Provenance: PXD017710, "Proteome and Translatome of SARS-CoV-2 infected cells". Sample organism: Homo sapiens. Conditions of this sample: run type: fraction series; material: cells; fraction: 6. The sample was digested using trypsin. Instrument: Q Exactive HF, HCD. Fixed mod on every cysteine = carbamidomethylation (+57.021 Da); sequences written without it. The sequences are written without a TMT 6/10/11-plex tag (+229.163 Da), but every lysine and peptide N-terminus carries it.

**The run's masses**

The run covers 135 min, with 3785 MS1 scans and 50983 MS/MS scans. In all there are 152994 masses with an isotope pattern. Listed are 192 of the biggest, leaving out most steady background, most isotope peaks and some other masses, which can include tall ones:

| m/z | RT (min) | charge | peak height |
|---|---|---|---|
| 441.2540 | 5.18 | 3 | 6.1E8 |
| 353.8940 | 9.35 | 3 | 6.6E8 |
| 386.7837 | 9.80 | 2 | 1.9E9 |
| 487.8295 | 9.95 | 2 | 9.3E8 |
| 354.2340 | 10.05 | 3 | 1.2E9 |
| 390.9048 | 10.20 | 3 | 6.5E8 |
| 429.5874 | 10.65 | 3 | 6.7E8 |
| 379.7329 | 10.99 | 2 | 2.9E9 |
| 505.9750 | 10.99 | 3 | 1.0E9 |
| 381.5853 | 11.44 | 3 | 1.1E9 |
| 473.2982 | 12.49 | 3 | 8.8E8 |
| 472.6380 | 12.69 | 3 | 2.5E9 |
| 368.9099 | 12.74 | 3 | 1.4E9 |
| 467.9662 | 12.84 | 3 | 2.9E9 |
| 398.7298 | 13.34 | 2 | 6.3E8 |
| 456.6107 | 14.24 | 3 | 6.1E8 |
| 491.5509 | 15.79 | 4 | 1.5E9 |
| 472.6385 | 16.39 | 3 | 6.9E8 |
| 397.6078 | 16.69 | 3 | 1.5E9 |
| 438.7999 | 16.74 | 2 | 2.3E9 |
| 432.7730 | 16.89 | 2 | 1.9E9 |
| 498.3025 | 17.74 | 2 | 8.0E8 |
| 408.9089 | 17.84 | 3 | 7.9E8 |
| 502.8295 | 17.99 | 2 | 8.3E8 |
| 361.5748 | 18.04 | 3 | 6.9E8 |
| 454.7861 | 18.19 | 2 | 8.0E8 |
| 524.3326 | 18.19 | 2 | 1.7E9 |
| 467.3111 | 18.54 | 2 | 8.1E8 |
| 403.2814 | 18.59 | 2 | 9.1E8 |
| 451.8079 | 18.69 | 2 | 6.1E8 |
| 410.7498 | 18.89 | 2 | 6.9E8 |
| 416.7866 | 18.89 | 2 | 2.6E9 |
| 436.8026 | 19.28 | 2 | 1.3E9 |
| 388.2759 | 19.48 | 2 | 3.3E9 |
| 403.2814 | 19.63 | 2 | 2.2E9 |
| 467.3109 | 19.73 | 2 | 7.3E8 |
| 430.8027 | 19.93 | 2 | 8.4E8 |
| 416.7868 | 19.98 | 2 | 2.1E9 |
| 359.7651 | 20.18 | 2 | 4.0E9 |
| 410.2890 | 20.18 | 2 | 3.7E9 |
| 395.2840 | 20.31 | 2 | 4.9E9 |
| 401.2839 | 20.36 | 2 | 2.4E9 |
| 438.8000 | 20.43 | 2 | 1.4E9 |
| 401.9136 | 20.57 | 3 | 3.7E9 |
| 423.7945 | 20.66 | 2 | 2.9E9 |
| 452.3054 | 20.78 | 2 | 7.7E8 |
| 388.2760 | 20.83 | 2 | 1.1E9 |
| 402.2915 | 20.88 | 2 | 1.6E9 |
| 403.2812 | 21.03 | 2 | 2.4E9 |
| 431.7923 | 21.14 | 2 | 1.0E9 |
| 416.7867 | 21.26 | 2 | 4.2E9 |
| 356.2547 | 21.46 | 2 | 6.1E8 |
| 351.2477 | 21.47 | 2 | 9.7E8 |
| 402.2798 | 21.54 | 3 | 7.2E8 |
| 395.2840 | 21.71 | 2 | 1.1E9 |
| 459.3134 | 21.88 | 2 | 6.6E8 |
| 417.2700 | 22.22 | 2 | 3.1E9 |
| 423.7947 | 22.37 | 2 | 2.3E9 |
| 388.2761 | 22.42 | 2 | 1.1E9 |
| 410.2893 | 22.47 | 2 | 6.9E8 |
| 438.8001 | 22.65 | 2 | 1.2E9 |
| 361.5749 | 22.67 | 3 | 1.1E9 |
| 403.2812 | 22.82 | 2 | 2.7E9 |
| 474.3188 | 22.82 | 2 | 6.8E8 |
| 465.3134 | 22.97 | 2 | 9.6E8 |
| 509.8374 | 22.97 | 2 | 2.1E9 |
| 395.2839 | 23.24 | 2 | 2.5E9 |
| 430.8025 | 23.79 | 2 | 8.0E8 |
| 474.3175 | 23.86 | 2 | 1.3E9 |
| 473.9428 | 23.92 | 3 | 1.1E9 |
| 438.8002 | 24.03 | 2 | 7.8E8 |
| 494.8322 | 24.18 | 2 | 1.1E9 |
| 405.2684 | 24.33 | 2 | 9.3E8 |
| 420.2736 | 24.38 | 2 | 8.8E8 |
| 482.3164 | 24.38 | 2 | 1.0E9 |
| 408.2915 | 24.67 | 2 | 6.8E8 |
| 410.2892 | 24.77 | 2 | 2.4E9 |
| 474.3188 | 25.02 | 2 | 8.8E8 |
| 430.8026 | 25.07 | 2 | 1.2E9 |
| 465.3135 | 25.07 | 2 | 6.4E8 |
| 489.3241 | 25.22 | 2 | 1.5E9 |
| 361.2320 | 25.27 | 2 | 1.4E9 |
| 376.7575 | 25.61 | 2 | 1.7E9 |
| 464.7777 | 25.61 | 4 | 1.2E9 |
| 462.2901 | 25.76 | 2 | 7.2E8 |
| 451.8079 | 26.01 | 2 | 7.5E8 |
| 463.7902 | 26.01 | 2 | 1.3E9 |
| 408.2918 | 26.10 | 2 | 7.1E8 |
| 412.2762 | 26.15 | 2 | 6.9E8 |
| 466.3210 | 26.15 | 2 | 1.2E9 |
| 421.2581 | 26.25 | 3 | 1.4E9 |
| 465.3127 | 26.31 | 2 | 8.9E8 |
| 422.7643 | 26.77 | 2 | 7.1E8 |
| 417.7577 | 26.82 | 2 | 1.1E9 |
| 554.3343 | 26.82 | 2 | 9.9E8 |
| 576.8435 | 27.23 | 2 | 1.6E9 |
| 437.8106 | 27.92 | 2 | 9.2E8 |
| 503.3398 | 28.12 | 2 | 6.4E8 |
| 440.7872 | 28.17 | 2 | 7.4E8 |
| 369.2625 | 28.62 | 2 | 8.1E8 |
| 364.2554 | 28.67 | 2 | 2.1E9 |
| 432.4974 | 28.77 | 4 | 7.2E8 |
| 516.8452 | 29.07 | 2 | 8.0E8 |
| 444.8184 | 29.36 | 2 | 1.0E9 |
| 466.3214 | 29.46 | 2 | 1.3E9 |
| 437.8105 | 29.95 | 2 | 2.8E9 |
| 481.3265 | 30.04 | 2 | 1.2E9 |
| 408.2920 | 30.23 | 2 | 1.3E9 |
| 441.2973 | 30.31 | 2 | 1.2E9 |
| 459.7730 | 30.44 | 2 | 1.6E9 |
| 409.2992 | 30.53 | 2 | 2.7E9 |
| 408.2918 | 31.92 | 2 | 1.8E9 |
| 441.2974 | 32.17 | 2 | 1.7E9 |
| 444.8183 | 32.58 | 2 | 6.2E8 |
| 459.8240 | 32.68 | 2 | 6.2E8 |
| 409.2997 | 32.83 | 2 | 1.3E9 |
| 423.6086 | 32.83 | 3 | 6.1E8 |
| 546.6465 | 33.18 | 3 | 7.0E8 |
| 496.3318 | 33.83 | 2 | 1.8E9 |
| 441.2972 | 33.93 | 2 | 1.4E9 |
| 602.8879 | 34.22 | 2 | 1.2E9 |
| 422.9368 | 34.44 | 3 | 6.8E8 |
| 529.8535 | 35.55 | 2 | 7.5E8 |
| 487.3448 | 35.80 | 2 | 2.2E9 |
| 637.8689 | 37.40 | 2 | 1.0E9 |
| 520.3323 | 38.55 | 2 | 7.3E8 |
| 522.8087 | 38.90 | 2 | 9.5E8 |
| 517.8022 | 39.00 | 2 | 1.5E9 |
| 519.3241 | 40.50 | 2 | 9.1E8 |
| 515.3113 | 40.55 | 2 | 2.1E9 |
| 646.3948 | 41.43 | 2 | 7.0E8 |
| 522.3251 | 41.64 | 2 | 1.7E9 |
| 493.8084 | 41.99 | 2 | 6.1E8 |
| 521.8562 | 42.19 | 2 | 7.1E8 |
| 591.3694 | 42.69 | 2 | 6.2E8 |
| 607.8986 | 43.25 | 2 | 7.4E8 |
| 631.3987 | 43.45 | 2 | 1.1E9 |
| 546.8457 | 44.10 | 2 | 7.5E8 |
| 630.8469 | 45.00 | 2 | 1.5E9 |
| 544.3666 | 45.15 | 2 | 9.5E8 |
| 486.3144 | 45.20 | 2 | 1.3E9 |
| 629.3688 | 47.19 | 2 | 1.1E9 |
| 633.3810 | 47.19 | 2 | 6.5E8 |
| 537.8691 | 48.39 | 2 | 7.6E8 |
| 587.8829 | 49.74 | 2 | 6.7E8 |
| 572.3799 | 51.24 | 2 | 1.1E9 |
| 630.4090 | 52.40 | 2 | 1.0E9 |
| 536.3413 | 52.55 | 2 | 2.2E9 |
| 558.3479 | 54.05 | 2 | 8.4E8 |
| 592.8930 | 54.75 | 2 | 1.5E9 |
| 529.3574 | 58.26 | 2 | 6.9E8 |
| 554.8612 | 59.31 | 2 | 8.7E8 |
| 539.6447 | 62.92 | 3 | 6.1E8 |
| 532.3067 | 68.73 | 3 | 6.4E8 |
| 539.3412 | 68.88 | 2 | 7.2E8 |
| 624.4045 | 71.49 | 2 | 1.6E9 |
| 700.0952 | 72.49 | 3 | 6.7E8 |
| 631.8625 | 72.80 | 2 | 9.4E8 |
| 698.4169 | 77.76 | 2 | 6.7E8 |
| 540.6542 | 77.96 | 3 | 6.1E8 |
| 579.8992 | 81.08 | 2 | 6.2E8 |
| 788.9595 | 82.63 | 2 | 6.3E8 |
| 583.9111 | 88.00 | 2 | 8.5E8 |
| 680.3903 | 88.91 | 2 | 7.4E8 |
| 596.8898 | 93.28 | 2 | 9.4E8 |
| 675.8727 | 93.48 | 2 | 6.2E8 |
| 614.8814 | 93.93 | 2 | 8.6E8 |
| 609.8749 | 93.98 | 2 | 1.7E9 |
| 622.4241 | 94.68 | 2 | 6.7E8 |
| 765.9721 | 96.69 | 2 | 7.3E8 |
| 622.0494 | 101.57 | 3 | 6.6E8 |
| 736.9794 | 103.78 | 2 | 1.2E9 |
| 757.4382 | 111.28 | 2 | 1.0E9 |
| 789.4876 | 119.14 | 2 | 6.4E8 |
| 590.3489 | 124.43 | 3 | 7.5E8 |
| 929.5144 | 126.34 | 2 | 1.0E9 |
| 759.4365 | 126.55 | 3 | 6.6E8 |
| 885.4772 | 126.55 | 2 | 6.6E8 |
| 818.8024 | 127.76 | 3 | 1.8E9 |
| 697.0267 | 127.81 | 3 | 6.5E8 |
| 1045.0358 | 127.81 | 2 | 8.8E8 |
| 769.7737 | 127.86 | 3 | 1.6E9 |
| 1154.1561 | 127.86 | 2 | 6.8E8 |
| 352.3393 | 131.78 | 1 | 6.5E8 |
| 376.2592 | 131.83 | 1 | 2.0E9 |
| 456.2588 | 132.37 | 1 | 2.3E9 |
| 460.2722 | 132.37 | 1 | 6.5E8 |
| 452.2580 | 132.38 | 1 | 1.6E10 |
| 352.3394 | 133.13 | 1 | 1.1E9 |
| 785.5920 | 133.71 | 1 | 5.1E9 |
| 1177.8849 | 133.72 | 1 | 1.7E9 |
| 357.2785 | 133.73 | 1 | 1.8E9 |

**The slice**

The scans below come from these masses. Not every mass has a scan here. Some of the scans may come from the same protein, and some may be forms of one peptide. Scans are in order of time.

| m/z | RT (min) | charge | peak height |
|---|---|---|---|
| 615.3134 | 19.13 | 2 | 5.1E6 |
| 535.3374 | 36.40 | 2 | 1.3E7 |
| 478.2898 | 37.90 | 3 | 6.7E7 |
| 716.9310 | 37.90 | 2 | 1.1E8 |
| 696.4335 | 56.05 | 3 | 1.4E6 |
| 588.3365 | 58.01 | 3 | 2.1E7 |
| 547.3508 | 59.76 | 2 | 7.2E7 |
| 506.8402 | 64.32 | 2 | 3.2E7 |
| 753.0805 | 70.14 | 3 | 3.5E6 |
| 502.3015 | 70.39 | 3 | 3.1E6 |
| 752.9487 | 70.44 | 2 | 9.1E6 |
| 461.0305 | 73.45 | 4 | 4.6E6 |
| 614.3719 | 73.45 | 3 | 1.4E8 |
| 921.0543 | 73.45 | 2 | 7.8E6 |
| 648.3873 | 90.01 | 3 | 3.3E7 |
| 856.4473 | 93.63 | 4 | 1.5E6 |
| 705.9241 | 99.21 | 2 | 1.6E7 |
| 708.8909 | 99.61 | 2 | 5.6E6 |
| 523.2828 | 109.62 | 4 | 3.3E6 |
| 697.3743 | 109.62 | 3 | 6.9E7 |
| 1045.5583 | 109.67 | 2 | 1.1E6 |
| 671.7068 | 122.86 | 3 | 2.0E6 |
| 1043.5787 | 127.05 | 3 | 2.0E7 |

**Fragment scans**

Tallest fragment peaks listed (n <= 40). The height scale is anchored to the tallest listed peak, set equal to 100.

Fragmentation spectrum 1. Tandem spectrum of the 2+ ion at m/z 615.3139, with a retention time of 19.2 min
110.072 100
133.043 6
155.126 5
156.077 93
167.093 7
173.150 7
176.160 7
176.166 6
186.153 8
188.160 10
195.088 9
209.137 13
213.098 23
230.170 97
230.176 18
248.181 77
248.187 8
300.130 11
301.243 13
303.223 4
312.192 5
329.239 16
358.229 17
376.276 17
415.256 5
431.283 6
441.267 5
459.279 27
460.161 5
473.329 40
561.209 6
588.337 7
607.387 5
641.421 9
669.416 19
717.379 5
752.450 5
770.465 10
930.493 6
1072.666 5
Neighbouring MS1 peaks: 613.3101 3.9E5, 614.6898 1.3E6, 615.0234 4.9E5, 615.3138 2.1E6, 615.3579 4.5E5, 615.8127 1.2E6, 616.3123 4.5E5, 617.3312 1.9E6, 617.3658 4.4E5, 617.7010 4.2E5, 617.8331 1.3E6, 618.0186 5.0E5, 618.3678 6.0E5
Proposed sequence: QTPLTCSGH (confidence 99%)
What each peak is:
immonium H 110.072
immonium C(cam) 133.043
y1 156.077
y2-H2O 195.088
y2 213.098
cleaved tag 230.170
y3 300.130
TPL internal 312.192
b1 358.229
a2 431.283
b2-H2O 441.267
b2 459.279
y4 460.161
y5 561.209
a4 641.421
b4 669.416
b5-H2O 752.450
b5 770.465
b6 930.493

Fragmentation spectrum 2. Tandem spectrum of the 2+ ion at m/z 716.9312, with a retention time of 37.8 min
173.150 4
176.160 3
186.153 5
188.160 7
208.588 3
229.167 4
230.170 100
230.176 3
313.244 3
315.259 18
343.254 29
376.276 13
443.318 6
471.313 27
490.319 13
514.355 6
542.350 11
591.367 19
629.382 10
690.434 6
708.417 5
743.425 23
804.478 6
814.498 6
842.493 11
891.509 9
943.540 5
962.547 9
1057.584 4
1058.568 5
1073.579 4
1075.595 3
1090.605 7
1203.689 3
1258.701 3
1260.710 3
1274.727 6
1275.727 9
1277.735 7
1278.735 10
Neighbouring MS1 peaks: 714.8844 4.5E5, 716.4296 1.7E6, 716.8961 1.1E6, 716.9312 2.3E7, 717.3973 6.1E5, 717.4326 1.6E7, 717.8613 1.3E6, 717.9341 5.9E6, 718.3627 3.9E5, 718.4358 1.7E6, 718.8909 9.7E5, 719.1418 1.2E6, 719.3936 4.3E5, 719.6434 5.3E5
Proposed sequence: LQASNVTNK (confidence 99%)
What each peak is:
cleaved tag 230.170
a1 315.259
b1 343.254
y1 376.276
a2 443.318
b2 471.313
y2 490.319
a3 514.355
b3 542.350
y3 591.367
b4 629.382
y4 690.434
prec-NH3++ 708.417
b5 743.425
y5 804.478
a6 814.498
b6 842.493
y6 891.509
b7 943.540
y7 962.547
b8 1057.584
y8-NH3 1073.579
y8 1090.605

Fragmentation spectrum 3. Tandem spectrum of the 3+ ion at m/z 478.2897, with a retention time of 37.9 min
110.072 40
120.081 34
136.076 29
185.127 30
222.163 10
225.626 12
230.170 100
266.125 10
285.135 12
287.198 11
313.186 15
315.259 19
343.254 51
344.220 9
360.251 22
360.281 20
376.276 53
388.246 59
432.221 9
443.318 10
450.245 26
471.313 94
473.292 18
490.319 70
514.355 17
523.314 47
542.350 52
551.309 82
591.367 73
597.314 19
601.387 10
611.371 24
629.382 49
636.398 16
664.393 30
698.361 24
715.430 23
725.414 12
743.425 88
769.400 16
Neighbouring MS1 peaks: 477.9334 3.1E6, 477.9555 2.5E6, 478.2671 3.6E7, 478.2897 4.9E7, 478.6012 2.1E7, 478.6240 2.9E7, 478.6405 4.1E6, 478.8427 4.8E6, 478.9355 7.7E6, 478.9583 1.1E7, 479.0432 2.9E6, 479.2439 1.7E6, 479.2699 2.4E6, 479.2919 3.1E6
Same neutral mass as scan 2, in a different charge state and at about the same time. Recurring here: that scan's b1, b2, b3, b4, b5, y1, y2 and y3.
Proposed sequence: LQASNVTNK (confidence 99%)
What each peak is:
cleaved tag 230.170
a1 315.259
b1 343.254
y1 376.276
a2 443.318
b2 471.313
y2-NH3 473.292
y2 490.319
a3 514.355
b3 542.350
y3 591.367
a4 601.387
b4-H2O 611.371
b4 629.382
a5 715.430
b5-H2O 725.414
b5 743.425

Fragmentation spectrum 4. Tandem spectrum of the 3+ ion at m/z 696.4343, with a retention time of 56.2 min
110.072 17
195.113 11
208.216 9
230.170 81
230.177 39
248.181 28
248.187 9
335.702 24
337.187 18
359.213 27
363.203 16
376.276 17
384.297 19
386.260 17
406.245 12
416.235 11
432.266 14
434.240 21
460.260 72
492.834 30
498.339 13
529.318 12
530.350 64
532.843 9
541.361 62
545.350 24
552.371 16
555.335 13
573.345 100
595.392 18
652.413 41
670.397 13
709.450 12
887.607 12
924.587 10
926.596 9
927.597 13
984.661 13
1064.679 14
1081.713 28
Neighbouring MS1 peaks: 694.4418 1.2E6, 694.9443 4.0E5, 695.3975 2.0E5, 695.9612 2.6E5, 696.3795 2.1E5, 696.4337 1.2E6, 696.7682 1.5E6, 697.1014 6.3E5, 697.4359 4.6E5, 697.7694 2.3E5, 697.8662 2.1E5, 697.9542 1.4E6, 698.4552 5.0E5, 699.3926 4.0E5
Proposed sequence: ETLPPPAAPPKPGK (confidence 99%)
What each peak is:
PP internal 195.113
cleaved tag 230.170
PPAA internal 337.187
b1 359.213
PPPA internal 363.203
y1 376.276
a2 432.266
PPPAA internal 434.240
b2 460.260
y5++ 492.834
y3 530.350
y6-NH3++ 532.843
y6++ 541.361
a3 545.350
PPK internal 552.371
b3-H2O 555.335
b3 573.345
y9-NH3++ 652.413
b4 670.397
y10++ 709.450
y4 887.607
y5 984.661
y6-NH3 1064.679
y6 1081.713

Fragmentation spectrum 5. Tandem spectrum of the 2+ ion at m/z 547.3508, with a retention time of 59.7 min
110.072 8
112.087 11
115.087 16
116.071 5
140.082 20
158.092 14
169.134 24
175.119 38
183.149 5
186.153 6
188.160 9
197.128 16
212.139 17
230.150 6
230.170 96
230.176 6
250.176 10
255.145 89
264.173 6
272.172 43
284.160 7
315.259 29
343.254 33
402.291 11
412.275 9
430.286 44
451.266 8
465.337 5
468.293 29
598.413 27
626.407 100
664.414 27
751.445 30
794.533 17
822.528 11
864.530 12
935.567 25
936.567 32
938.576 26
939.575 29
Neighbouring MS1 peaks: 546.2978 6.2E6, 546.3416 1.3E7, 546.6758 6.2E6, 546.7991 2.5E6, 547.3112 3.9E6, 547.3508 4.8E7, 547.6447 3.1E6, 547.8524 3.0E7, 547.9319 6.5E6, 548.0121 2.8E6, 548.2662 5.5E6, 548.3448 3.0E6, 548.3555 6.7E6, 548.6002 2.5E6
Proposed sequence: LSPVPVPR (confidence 99%)
What each peak is:
immonium R-NH3 112.087
y1-NH3 158.092
PV-CO internal 169.134
y1 175.119
PV internal 197.128
cleaved tag 230.170
y2-NH3 255.145
y2 272.172
SPV internal 284.160
a1 315.259
b1 343.254
a2 402.291
b2-H2O 412.275
b2 430.286
y4-NH3 451.266
y4 468.293
a4 598.413
b4 626.407
y6 664.414
y7 751.445
a6 794.533
b6 822.528

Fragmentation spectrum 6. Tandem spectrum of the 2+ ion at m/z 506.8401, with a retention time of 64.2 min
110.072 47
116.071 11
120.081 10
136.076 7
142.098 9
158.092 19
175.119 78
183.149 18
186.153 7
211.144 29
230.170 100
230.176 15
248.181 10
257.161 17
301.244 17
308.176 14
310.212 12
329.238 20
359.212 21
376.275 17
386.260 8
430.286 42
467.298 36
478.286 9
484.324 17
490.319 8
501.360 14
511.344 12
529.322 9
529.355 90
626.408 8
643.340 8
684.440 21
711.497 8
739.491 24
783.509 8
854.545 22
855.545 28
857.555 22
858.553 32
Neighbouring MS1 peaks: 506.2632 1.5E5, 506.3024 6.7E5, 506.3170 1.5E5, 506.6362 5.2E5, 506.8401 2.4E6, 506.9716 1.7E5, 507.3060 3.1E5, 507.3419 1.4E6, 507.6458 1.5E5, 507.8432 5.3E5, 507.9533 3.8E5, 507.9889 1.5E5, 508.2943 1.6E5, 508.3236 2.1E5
Proposed sequence: VTVPLVR (confidence 99%)
What each peak is:
y1-NH3 158.092
y1 175.119
PL-CO internal 183.149
PL internal 211.144
cleaved tag 230.170
y2-NH3 257.161
a1 301.244
VPL internal 310.212
b1 329.238
b2 430.286
y4-NH3 467.298
y4 484.324
a3 501.360
b3-H2O 511.344
b3 529.355
b4 626.408
y6 684.440
a5 711.497
b5 739.491

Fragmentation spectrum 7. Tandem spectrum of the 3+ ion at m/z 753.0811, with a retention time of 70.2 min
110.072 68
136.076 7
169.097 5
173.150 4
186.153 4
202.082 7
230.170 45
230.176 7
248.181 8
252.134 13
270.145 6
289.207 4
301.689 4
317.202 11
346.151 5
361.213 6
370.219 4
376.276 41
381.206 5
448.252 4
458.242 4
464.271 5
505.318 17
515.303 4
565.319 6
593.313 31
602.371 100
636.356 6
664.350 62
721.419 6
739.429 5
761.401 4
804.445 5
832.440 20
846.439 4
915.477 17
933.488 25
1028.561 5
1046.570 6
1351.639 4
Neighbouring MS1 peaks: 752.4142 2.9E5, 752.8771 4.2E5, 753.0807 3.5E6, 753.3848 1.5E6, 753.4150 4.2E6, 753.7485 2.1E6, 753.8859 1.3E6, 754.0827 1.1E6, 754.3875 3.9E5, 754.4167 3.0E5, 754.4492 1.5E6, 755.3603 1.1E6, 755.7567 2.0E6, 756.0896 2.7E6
Proposed sequence: SFEAPATINSASLHPEK (confidence 99%)
What each peak is:
immonium H 110.072
AP internal 169.097
NS internal 202.082
cleaved tag 230.170
PAT-H2O internal 252.134
PAT internal 270.145
a1 289.207
y3++ 301.689
b1 317.202
y4-H2O++ 361.213
y4++ 370.219
y1 376.276
b2 464.271
y2 505.318
a3 565.319
b3 593.313
y3 602.371
a4 636.356
b4 664.350
y4-H2O 721.419
y4 739.429
b5 761.401
a6 804.445
b6 832.440
b7-H2O 915.477
b7 933.488
b8-H2O 1028.561
b8 1046.570

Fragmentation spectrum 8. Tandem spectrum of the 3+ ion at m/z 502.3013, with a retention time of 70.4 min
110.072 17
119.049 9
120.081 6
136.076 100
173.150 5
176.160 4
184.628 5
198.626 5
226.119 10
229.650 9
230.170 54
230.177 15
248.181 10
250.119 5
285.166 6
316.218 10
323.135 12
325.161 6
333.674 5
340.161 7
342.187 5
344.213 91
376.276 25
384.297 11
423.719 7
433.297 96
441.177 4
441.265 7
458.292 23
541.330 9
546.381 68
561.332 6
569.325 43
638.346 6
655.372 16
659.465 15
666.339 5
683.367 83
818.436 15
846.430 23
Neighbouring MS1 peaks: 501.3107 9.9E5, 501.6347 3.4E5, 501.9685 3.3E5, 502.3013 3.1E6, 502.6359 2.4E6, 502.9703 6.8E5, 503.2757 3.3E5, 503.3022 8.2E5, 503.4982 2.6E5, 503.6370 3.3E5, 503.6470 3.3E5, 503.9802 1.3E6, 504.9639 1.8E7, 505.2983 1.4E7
Proposed sequence: NPQNYLLGK (confidence 99%)
What each peak is:
immonium Y 136.076
PQ internal 226.119
cleaved tag 230.170
a1 316.218
PQN internal 340.161
b1 344.213
y1 376.276
y2 433.297
b2 441.265
a3 541.330
y3 546.381
b3 569.325
a4 655.372
y4 659.465
b4-NH3 666.339
b4 683.367
a5 818.436
b5 846.430

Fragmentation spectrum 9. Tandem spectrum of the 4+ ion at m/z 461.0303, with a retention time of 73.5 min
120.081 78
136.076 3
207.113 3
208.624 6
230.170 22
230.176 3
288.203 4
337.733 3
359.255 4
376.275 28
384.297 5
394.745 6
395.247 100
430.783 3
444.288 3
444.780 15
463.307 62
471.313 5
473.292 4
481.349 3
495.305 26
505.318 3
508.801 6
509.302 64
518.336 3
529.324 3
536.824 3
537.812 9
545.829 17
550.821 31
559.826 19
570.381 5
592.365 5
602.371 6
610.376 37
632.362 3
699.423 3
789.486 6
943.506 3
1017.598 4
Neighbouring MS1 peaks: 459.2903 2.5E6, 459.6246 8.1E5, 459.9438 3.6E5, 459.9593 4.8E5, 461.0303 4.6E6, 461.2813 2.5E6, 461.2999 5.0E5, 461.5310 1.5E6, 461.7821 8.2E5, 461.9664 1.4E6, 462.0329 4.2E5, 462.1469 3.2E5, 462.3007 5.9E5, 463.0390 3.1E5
Proposed sequence: KSDVETIFSK (confidence 99%)
What each peak is:
immonium F 120.081
cleaved tag 230.170
b2++ 337.733
y1 376.275
b3++ 395.247
b4++ 444.780
y2 463.307
b5++ 509.302
b6-H2O++ 550.821
b6++ 559.826
y3-H2O 592.365
y3 610.376
b3 789.486
b5 1017.598

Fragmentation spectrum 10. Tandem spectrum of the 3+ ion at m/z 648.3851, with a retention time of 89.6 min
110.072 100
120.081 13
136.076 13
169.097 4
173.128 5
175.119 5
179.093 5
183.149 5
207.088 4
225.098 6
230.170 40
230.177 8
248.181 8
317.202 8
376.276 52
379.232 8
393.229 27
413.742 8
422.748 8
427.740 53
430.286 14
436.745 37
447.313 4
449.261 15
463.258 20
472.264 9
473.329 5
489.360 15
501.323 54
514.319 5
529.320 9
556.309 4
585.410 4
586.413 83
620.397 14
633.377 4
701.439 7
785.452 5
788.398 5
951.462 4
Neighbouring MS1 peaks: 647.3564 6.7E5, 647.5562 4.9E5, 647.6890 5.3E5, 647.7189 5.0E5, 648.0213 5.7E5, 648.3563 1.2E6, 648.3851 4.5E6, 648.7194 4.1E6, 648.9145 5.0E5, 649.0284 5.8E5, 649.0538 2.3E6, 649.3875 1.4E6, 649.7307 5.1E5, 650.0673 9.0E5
Proposed sequence: SIAFHSAVSLDPIK (confidence 99%)
What each peak is:
immonium H 110.072
immonium F 120.081
HS-H2O internal 207.088
HS internal 225.098
cleaved tag 230.170
b1 317.202
y1 376.276
b5++ 393.229
b6-H2O++ 427.740
b2 430.286
b6++ 436.745
b7-H2O++ 463.258
b7++ 472.264
a3 473.329
y2 489.360
b3 501.323
b9-H2O++ 556.309
y3 586.413
y4 701.439
b5 785.452

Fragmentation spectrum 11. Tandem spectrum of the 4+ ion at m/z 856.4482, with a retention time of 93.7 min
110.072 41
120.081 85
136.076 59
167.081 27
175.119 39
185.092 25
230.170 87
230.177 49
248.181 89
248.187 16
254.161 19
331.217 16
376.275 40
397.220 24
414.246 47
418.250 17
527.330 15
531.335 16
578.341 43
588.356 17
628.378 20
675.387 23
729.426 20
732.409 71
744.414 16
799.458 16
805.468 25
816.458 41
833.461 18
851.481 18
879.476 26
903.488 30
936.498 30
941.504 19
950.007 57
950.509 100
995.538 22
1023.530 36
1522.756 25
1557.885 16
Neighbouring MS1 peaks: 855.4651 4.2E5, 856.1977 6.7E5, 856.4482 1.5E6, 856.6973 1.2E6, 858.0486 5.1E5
Proposed sequence: TSLGSGFGSPSVTDPRPLNPSAYSSTTLPAAR via the M+2 peak (confidence 99%)
What each peak is:
immonium F 120.081
immonium Y 136.076
SP-H2O internal 167.081
y1 175.119
SP internal 185.092
cleaved tag 230.170
PR internal 254.161
b1 331.217
y4-NH3 397.220
y4 414.246
b2 418.250
y5 527.330
b3 531.335
PRPLN internal 578.341
b4 588.356
y6 628.378
b5 675.387
y7 729.426
b6 732.409
y8 816.458
a7 851.481
b7 879.476
y9 903.488
b8 936.498
y18++ 950.007
y18++ isotope 950.509
a9 995.538
b9 1023.530
b14 1522.756

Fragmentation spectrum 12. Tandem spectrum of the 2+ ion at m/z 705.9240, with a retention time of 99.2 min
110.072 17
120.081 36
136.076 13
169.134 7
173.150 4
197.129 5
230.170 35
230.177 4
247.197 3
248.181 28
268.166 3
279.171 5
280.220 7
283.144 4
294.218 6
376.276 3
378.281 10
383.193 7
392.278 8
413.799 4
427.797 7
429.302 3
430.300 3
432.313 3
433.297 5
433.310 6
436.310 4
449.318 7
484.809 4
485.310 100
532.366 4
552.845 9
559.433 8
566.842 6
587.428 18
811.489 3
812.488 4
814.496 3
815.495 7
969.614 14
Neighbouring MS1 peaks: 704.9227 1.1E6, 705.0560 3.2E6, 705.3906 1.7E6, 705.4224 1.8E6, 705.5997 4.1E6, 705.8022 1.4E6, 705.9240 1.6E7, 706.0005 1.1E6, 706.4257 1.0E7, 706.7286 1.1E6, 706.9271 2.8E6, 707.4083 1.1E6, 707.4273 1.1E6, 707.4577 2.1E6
Proposed sequence: KPVADYFL (confidence 90%)
What each peak is:
immonium F 120.081
immonium Y 136.076
PV-CO internal 169.134
PV internal 197.129
cleaved tag 230.170
PVA internal 268.166
y2 279.171
PVAD internal 383.193
b4++ 427.797
b5++ 485.310
a1 559.433
b6++ 566.842
b1 587.428
b5 969.614

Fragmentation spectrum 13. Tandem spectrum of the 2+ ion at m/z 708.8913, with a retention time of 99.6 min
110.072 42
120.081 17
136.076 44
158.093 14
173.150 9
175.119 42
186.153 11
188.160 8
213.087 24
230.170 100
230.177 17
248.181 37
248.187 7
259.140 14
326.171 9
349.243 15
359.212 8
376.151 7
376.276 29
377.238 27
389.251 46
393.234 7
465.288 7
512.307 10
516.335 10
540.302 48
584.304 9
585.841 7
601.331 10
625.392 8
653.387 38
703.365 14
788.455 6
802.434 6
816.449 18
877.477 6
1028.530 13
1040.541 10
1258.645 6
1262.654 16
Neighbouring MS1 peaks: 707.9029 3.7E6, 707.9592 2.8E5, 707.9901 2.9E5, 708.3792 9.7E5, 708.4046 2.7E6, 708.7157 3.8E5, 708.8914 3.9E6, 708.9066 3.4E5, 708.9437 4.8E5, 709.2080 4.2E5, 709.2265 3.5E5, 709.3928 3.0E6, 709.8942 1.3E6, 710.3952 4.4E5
Proposed sequence: FYLYPDITR (confidence 99%)
What each peak is:
immonium F 120.081
immonium Y 136.076
y1-NH3 158.093
y1 175.119
PD internal 213.087
cleaved tag 230.170
y2-NH3 259.140
PDI internal 326.171
a1 349.243
YPD internal 376.151
b1 377.238
y3 389.251
a2 512.307
b2 540.302
y5-NH3 584.304
y5 601.331
a3 625.392
b3 653.387
a4 788.455
b4 816.449
y7 877.477
b6 1028.530
y8 1040.541

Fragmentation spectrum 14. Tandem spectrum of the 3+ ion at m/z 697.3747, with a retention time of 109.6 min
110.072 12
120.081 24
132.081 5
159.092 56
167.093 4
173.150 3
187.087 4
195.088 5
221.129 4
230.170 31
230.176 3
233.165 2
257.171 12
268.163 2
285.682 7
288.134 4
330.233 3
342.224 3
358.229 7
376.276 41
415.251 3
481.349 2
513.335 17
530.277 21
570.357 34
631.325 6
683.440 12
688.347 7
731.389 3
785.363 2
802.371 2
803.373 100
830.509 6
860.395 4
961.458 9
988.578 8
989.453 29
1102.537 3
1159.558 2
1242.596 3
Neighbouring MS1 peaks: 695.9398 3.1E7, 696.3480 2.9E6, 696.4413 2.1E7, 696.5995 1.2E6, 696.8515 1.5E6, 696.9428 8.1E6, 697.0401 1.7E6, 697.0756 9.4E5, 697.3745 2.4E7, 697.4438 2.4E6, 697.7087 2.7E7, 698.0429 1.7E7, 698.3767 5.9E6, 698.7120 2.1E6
Proposed sequence: QGDTGDWIGTFLGHK (confidence 99%)
What each peak is:
immonium H 110.072
immonium F 120.081
immonium W 159.092
GH-CO internal 167.093
GH internal 195.088
cleaved tag 230.170
y2++ 257.171
y3++ 285.682
a1 330.233
y4++ 342.224
b1 358.229
y1 376.276
b2 415.251
y2 513.335
b3 530.277
y3 570.357
b4 631.325
y4 683.440
b5 688.347
b6-H2O 785.363
b6 803.373
y5 830.509
a7 961.458
y7 988.578
b7 989.453
b8 1102.537
b9 1159.558
b10-H2O 1242.596

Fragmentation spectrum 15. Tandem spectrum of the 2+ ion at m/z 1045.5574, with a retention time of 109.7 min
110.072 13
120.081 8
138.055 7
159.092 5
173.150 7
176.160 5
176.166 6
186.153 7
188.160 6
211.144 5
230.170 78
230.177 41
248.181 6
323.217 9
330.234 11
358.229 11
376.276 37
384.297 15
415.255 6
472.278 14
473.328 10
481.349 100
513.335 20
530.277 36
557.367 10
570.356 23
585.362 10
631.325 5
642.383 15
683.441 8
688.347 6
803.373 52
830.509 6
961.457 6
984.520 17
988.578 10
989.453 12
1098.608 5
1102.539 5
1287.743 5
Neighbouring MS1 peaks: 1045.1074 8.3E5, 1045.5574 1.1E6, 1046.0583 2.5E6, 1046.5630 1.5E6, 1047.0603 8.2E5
Same neutral mass as scan 14, in a different charge state and at about the same time. Recurring here: scan 14's b7, b8, y1, y2, y3, y4, y5 and y7.
Proposed sequence: QGDTGDWIGTFLGHK (confidence 99%)
What each peak is:
immonium H 110.072
immonium F 120.081
immonium W 159.092
cleaved tag 230.170
a1 330.234
b1 358.229
y1 376.276
b2 415.255
y2 513.335
b3 530.277
y3 570.356
b4 631.325
y4 683.441
b5 688.347
b6 803.373
y5 830.509
a7 961.457
y7 988.578
b7 989.453
b8 1102.539
y9 1287.743

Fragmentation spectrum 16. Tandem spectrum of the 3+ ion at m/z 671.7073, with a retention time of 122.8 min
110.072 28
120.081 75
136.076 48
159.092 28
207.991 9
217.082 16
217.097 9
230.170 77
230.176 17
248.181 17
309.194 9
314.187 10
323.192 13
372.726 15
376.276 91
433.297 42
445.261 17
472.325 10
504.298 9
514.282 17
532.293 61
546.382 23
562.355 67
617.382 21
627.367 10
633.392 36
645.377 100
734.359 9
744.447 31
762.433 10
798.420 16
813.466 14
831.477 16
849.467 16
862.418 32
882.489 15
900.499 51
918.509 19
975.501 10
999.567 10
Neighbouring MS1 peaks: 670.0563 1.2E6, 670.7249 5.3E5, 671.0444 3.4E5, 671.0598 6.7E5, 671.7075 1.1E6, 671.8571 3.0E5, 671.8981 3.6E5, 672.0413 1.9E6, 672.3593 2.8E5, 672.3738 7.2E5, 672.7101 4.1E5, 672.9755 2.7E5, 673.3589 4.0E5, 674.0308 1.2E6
Proposed sequence: SQSIVSSVFSEAWK (confidence 99%)
What each peak is:
immonium F 120.081
immonium W 159.092
SE internal 217.082
cleaved tag 230.170
y1 376.276
b2 445.261
a3 504.298
b3-H2O 514.282
b3 532.293
y2 562.355
a4 617.382
b4-H2O 627.367
y3 633.392
b4 645.377
b5 744.447
y4 762.433
b6-H2O 813.466
b6 831.477
y5 849.467
b7-H2O 900.499
b7 918.509
b8-H2O 999.567

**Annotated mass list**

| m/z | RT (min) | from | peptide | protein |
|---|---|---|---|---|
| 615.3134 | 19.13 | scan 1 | QTPLTCSGH | STRAP |
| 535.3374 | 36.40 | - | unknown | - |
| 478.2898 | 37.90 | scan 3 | LQASNVTNK | RALY |
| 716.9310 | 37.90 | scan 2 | LQASNVTNK | RALY |
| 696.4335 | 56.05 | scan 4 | ETLPPPAAPPKPGK | RAPH1 |
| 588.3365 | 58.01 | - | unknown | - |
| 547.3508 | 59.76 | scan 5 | LSPVPVPR | RALY |
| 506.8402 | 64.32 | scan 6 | VTVPLVR | RALY |
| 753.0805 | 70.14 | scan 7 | SFEAPATINSASLHPEK | STRAP |
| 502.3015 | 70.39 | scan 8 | NPQNYLLGK | RAPH1 |
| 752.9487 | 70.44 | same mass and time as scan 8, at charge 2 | NPQNYLLGK | RAPH1 |
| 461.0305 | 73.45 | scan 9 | KSDVETIFSK | RALY |
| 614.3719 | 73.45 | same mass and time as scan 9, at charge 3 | KSDVETIFSK | RALY |
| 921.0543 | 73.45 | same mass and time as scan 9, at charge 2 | KSDVETIFSK | RALY |
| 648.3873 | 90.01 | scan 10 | SIAFHSAVSLDPIK | STRAP |
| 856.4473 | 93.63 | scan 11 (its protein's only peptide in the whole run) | TSLGSGFGSPSVTDPRPLNPSAYSSTTLPAAR via the M+2 peak | PKP4 (rests on one peptide) |
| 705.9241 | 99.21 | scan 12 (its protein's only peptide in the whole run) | KPVADYFL | PPP4C (rests on one peptide) |
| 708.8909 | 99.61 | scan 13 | FYLYPDITR | SLC6A6 |
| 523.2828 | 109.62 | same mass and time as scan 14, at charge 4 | QGDTGDWIGTFLGHK | STRAP |
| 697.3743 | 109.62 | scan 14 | QGDTGDWIGTFLGHK | STRAP |
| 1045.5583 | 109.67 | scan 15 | QGDTGDWIGTFLGHK | STRAP |
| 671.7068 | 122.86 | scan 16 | SQSIVSSVFSEAWK | RAPH1 |
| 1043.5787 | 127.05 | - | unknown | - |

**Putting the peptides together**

- Scans 1, 7, 10, 14 and 15: 4 peptides of Serine-threonine kinase receptor-associated protein (STRAP, Q9Y3F4). These scans cover residues 5-13, 45-59 and 205-235 of its 350 residues.
- Scans 2, 3, 5, 6 and 9: 4 peptides of RNA-binding protein Raly (RALY, Q9UKM9). These scans cover residues 5-13, 35-44, 134-141 and 150-156 of its 306 residues.
- Scans 4, 8 and 16: 3 peptides of Ras-associated and pleckstrin homology domains-containing protein 1 (RAPH1, Q70E73). These scans cover residues 362-370, 569-582 and 1016-1029 of its 1250 residues.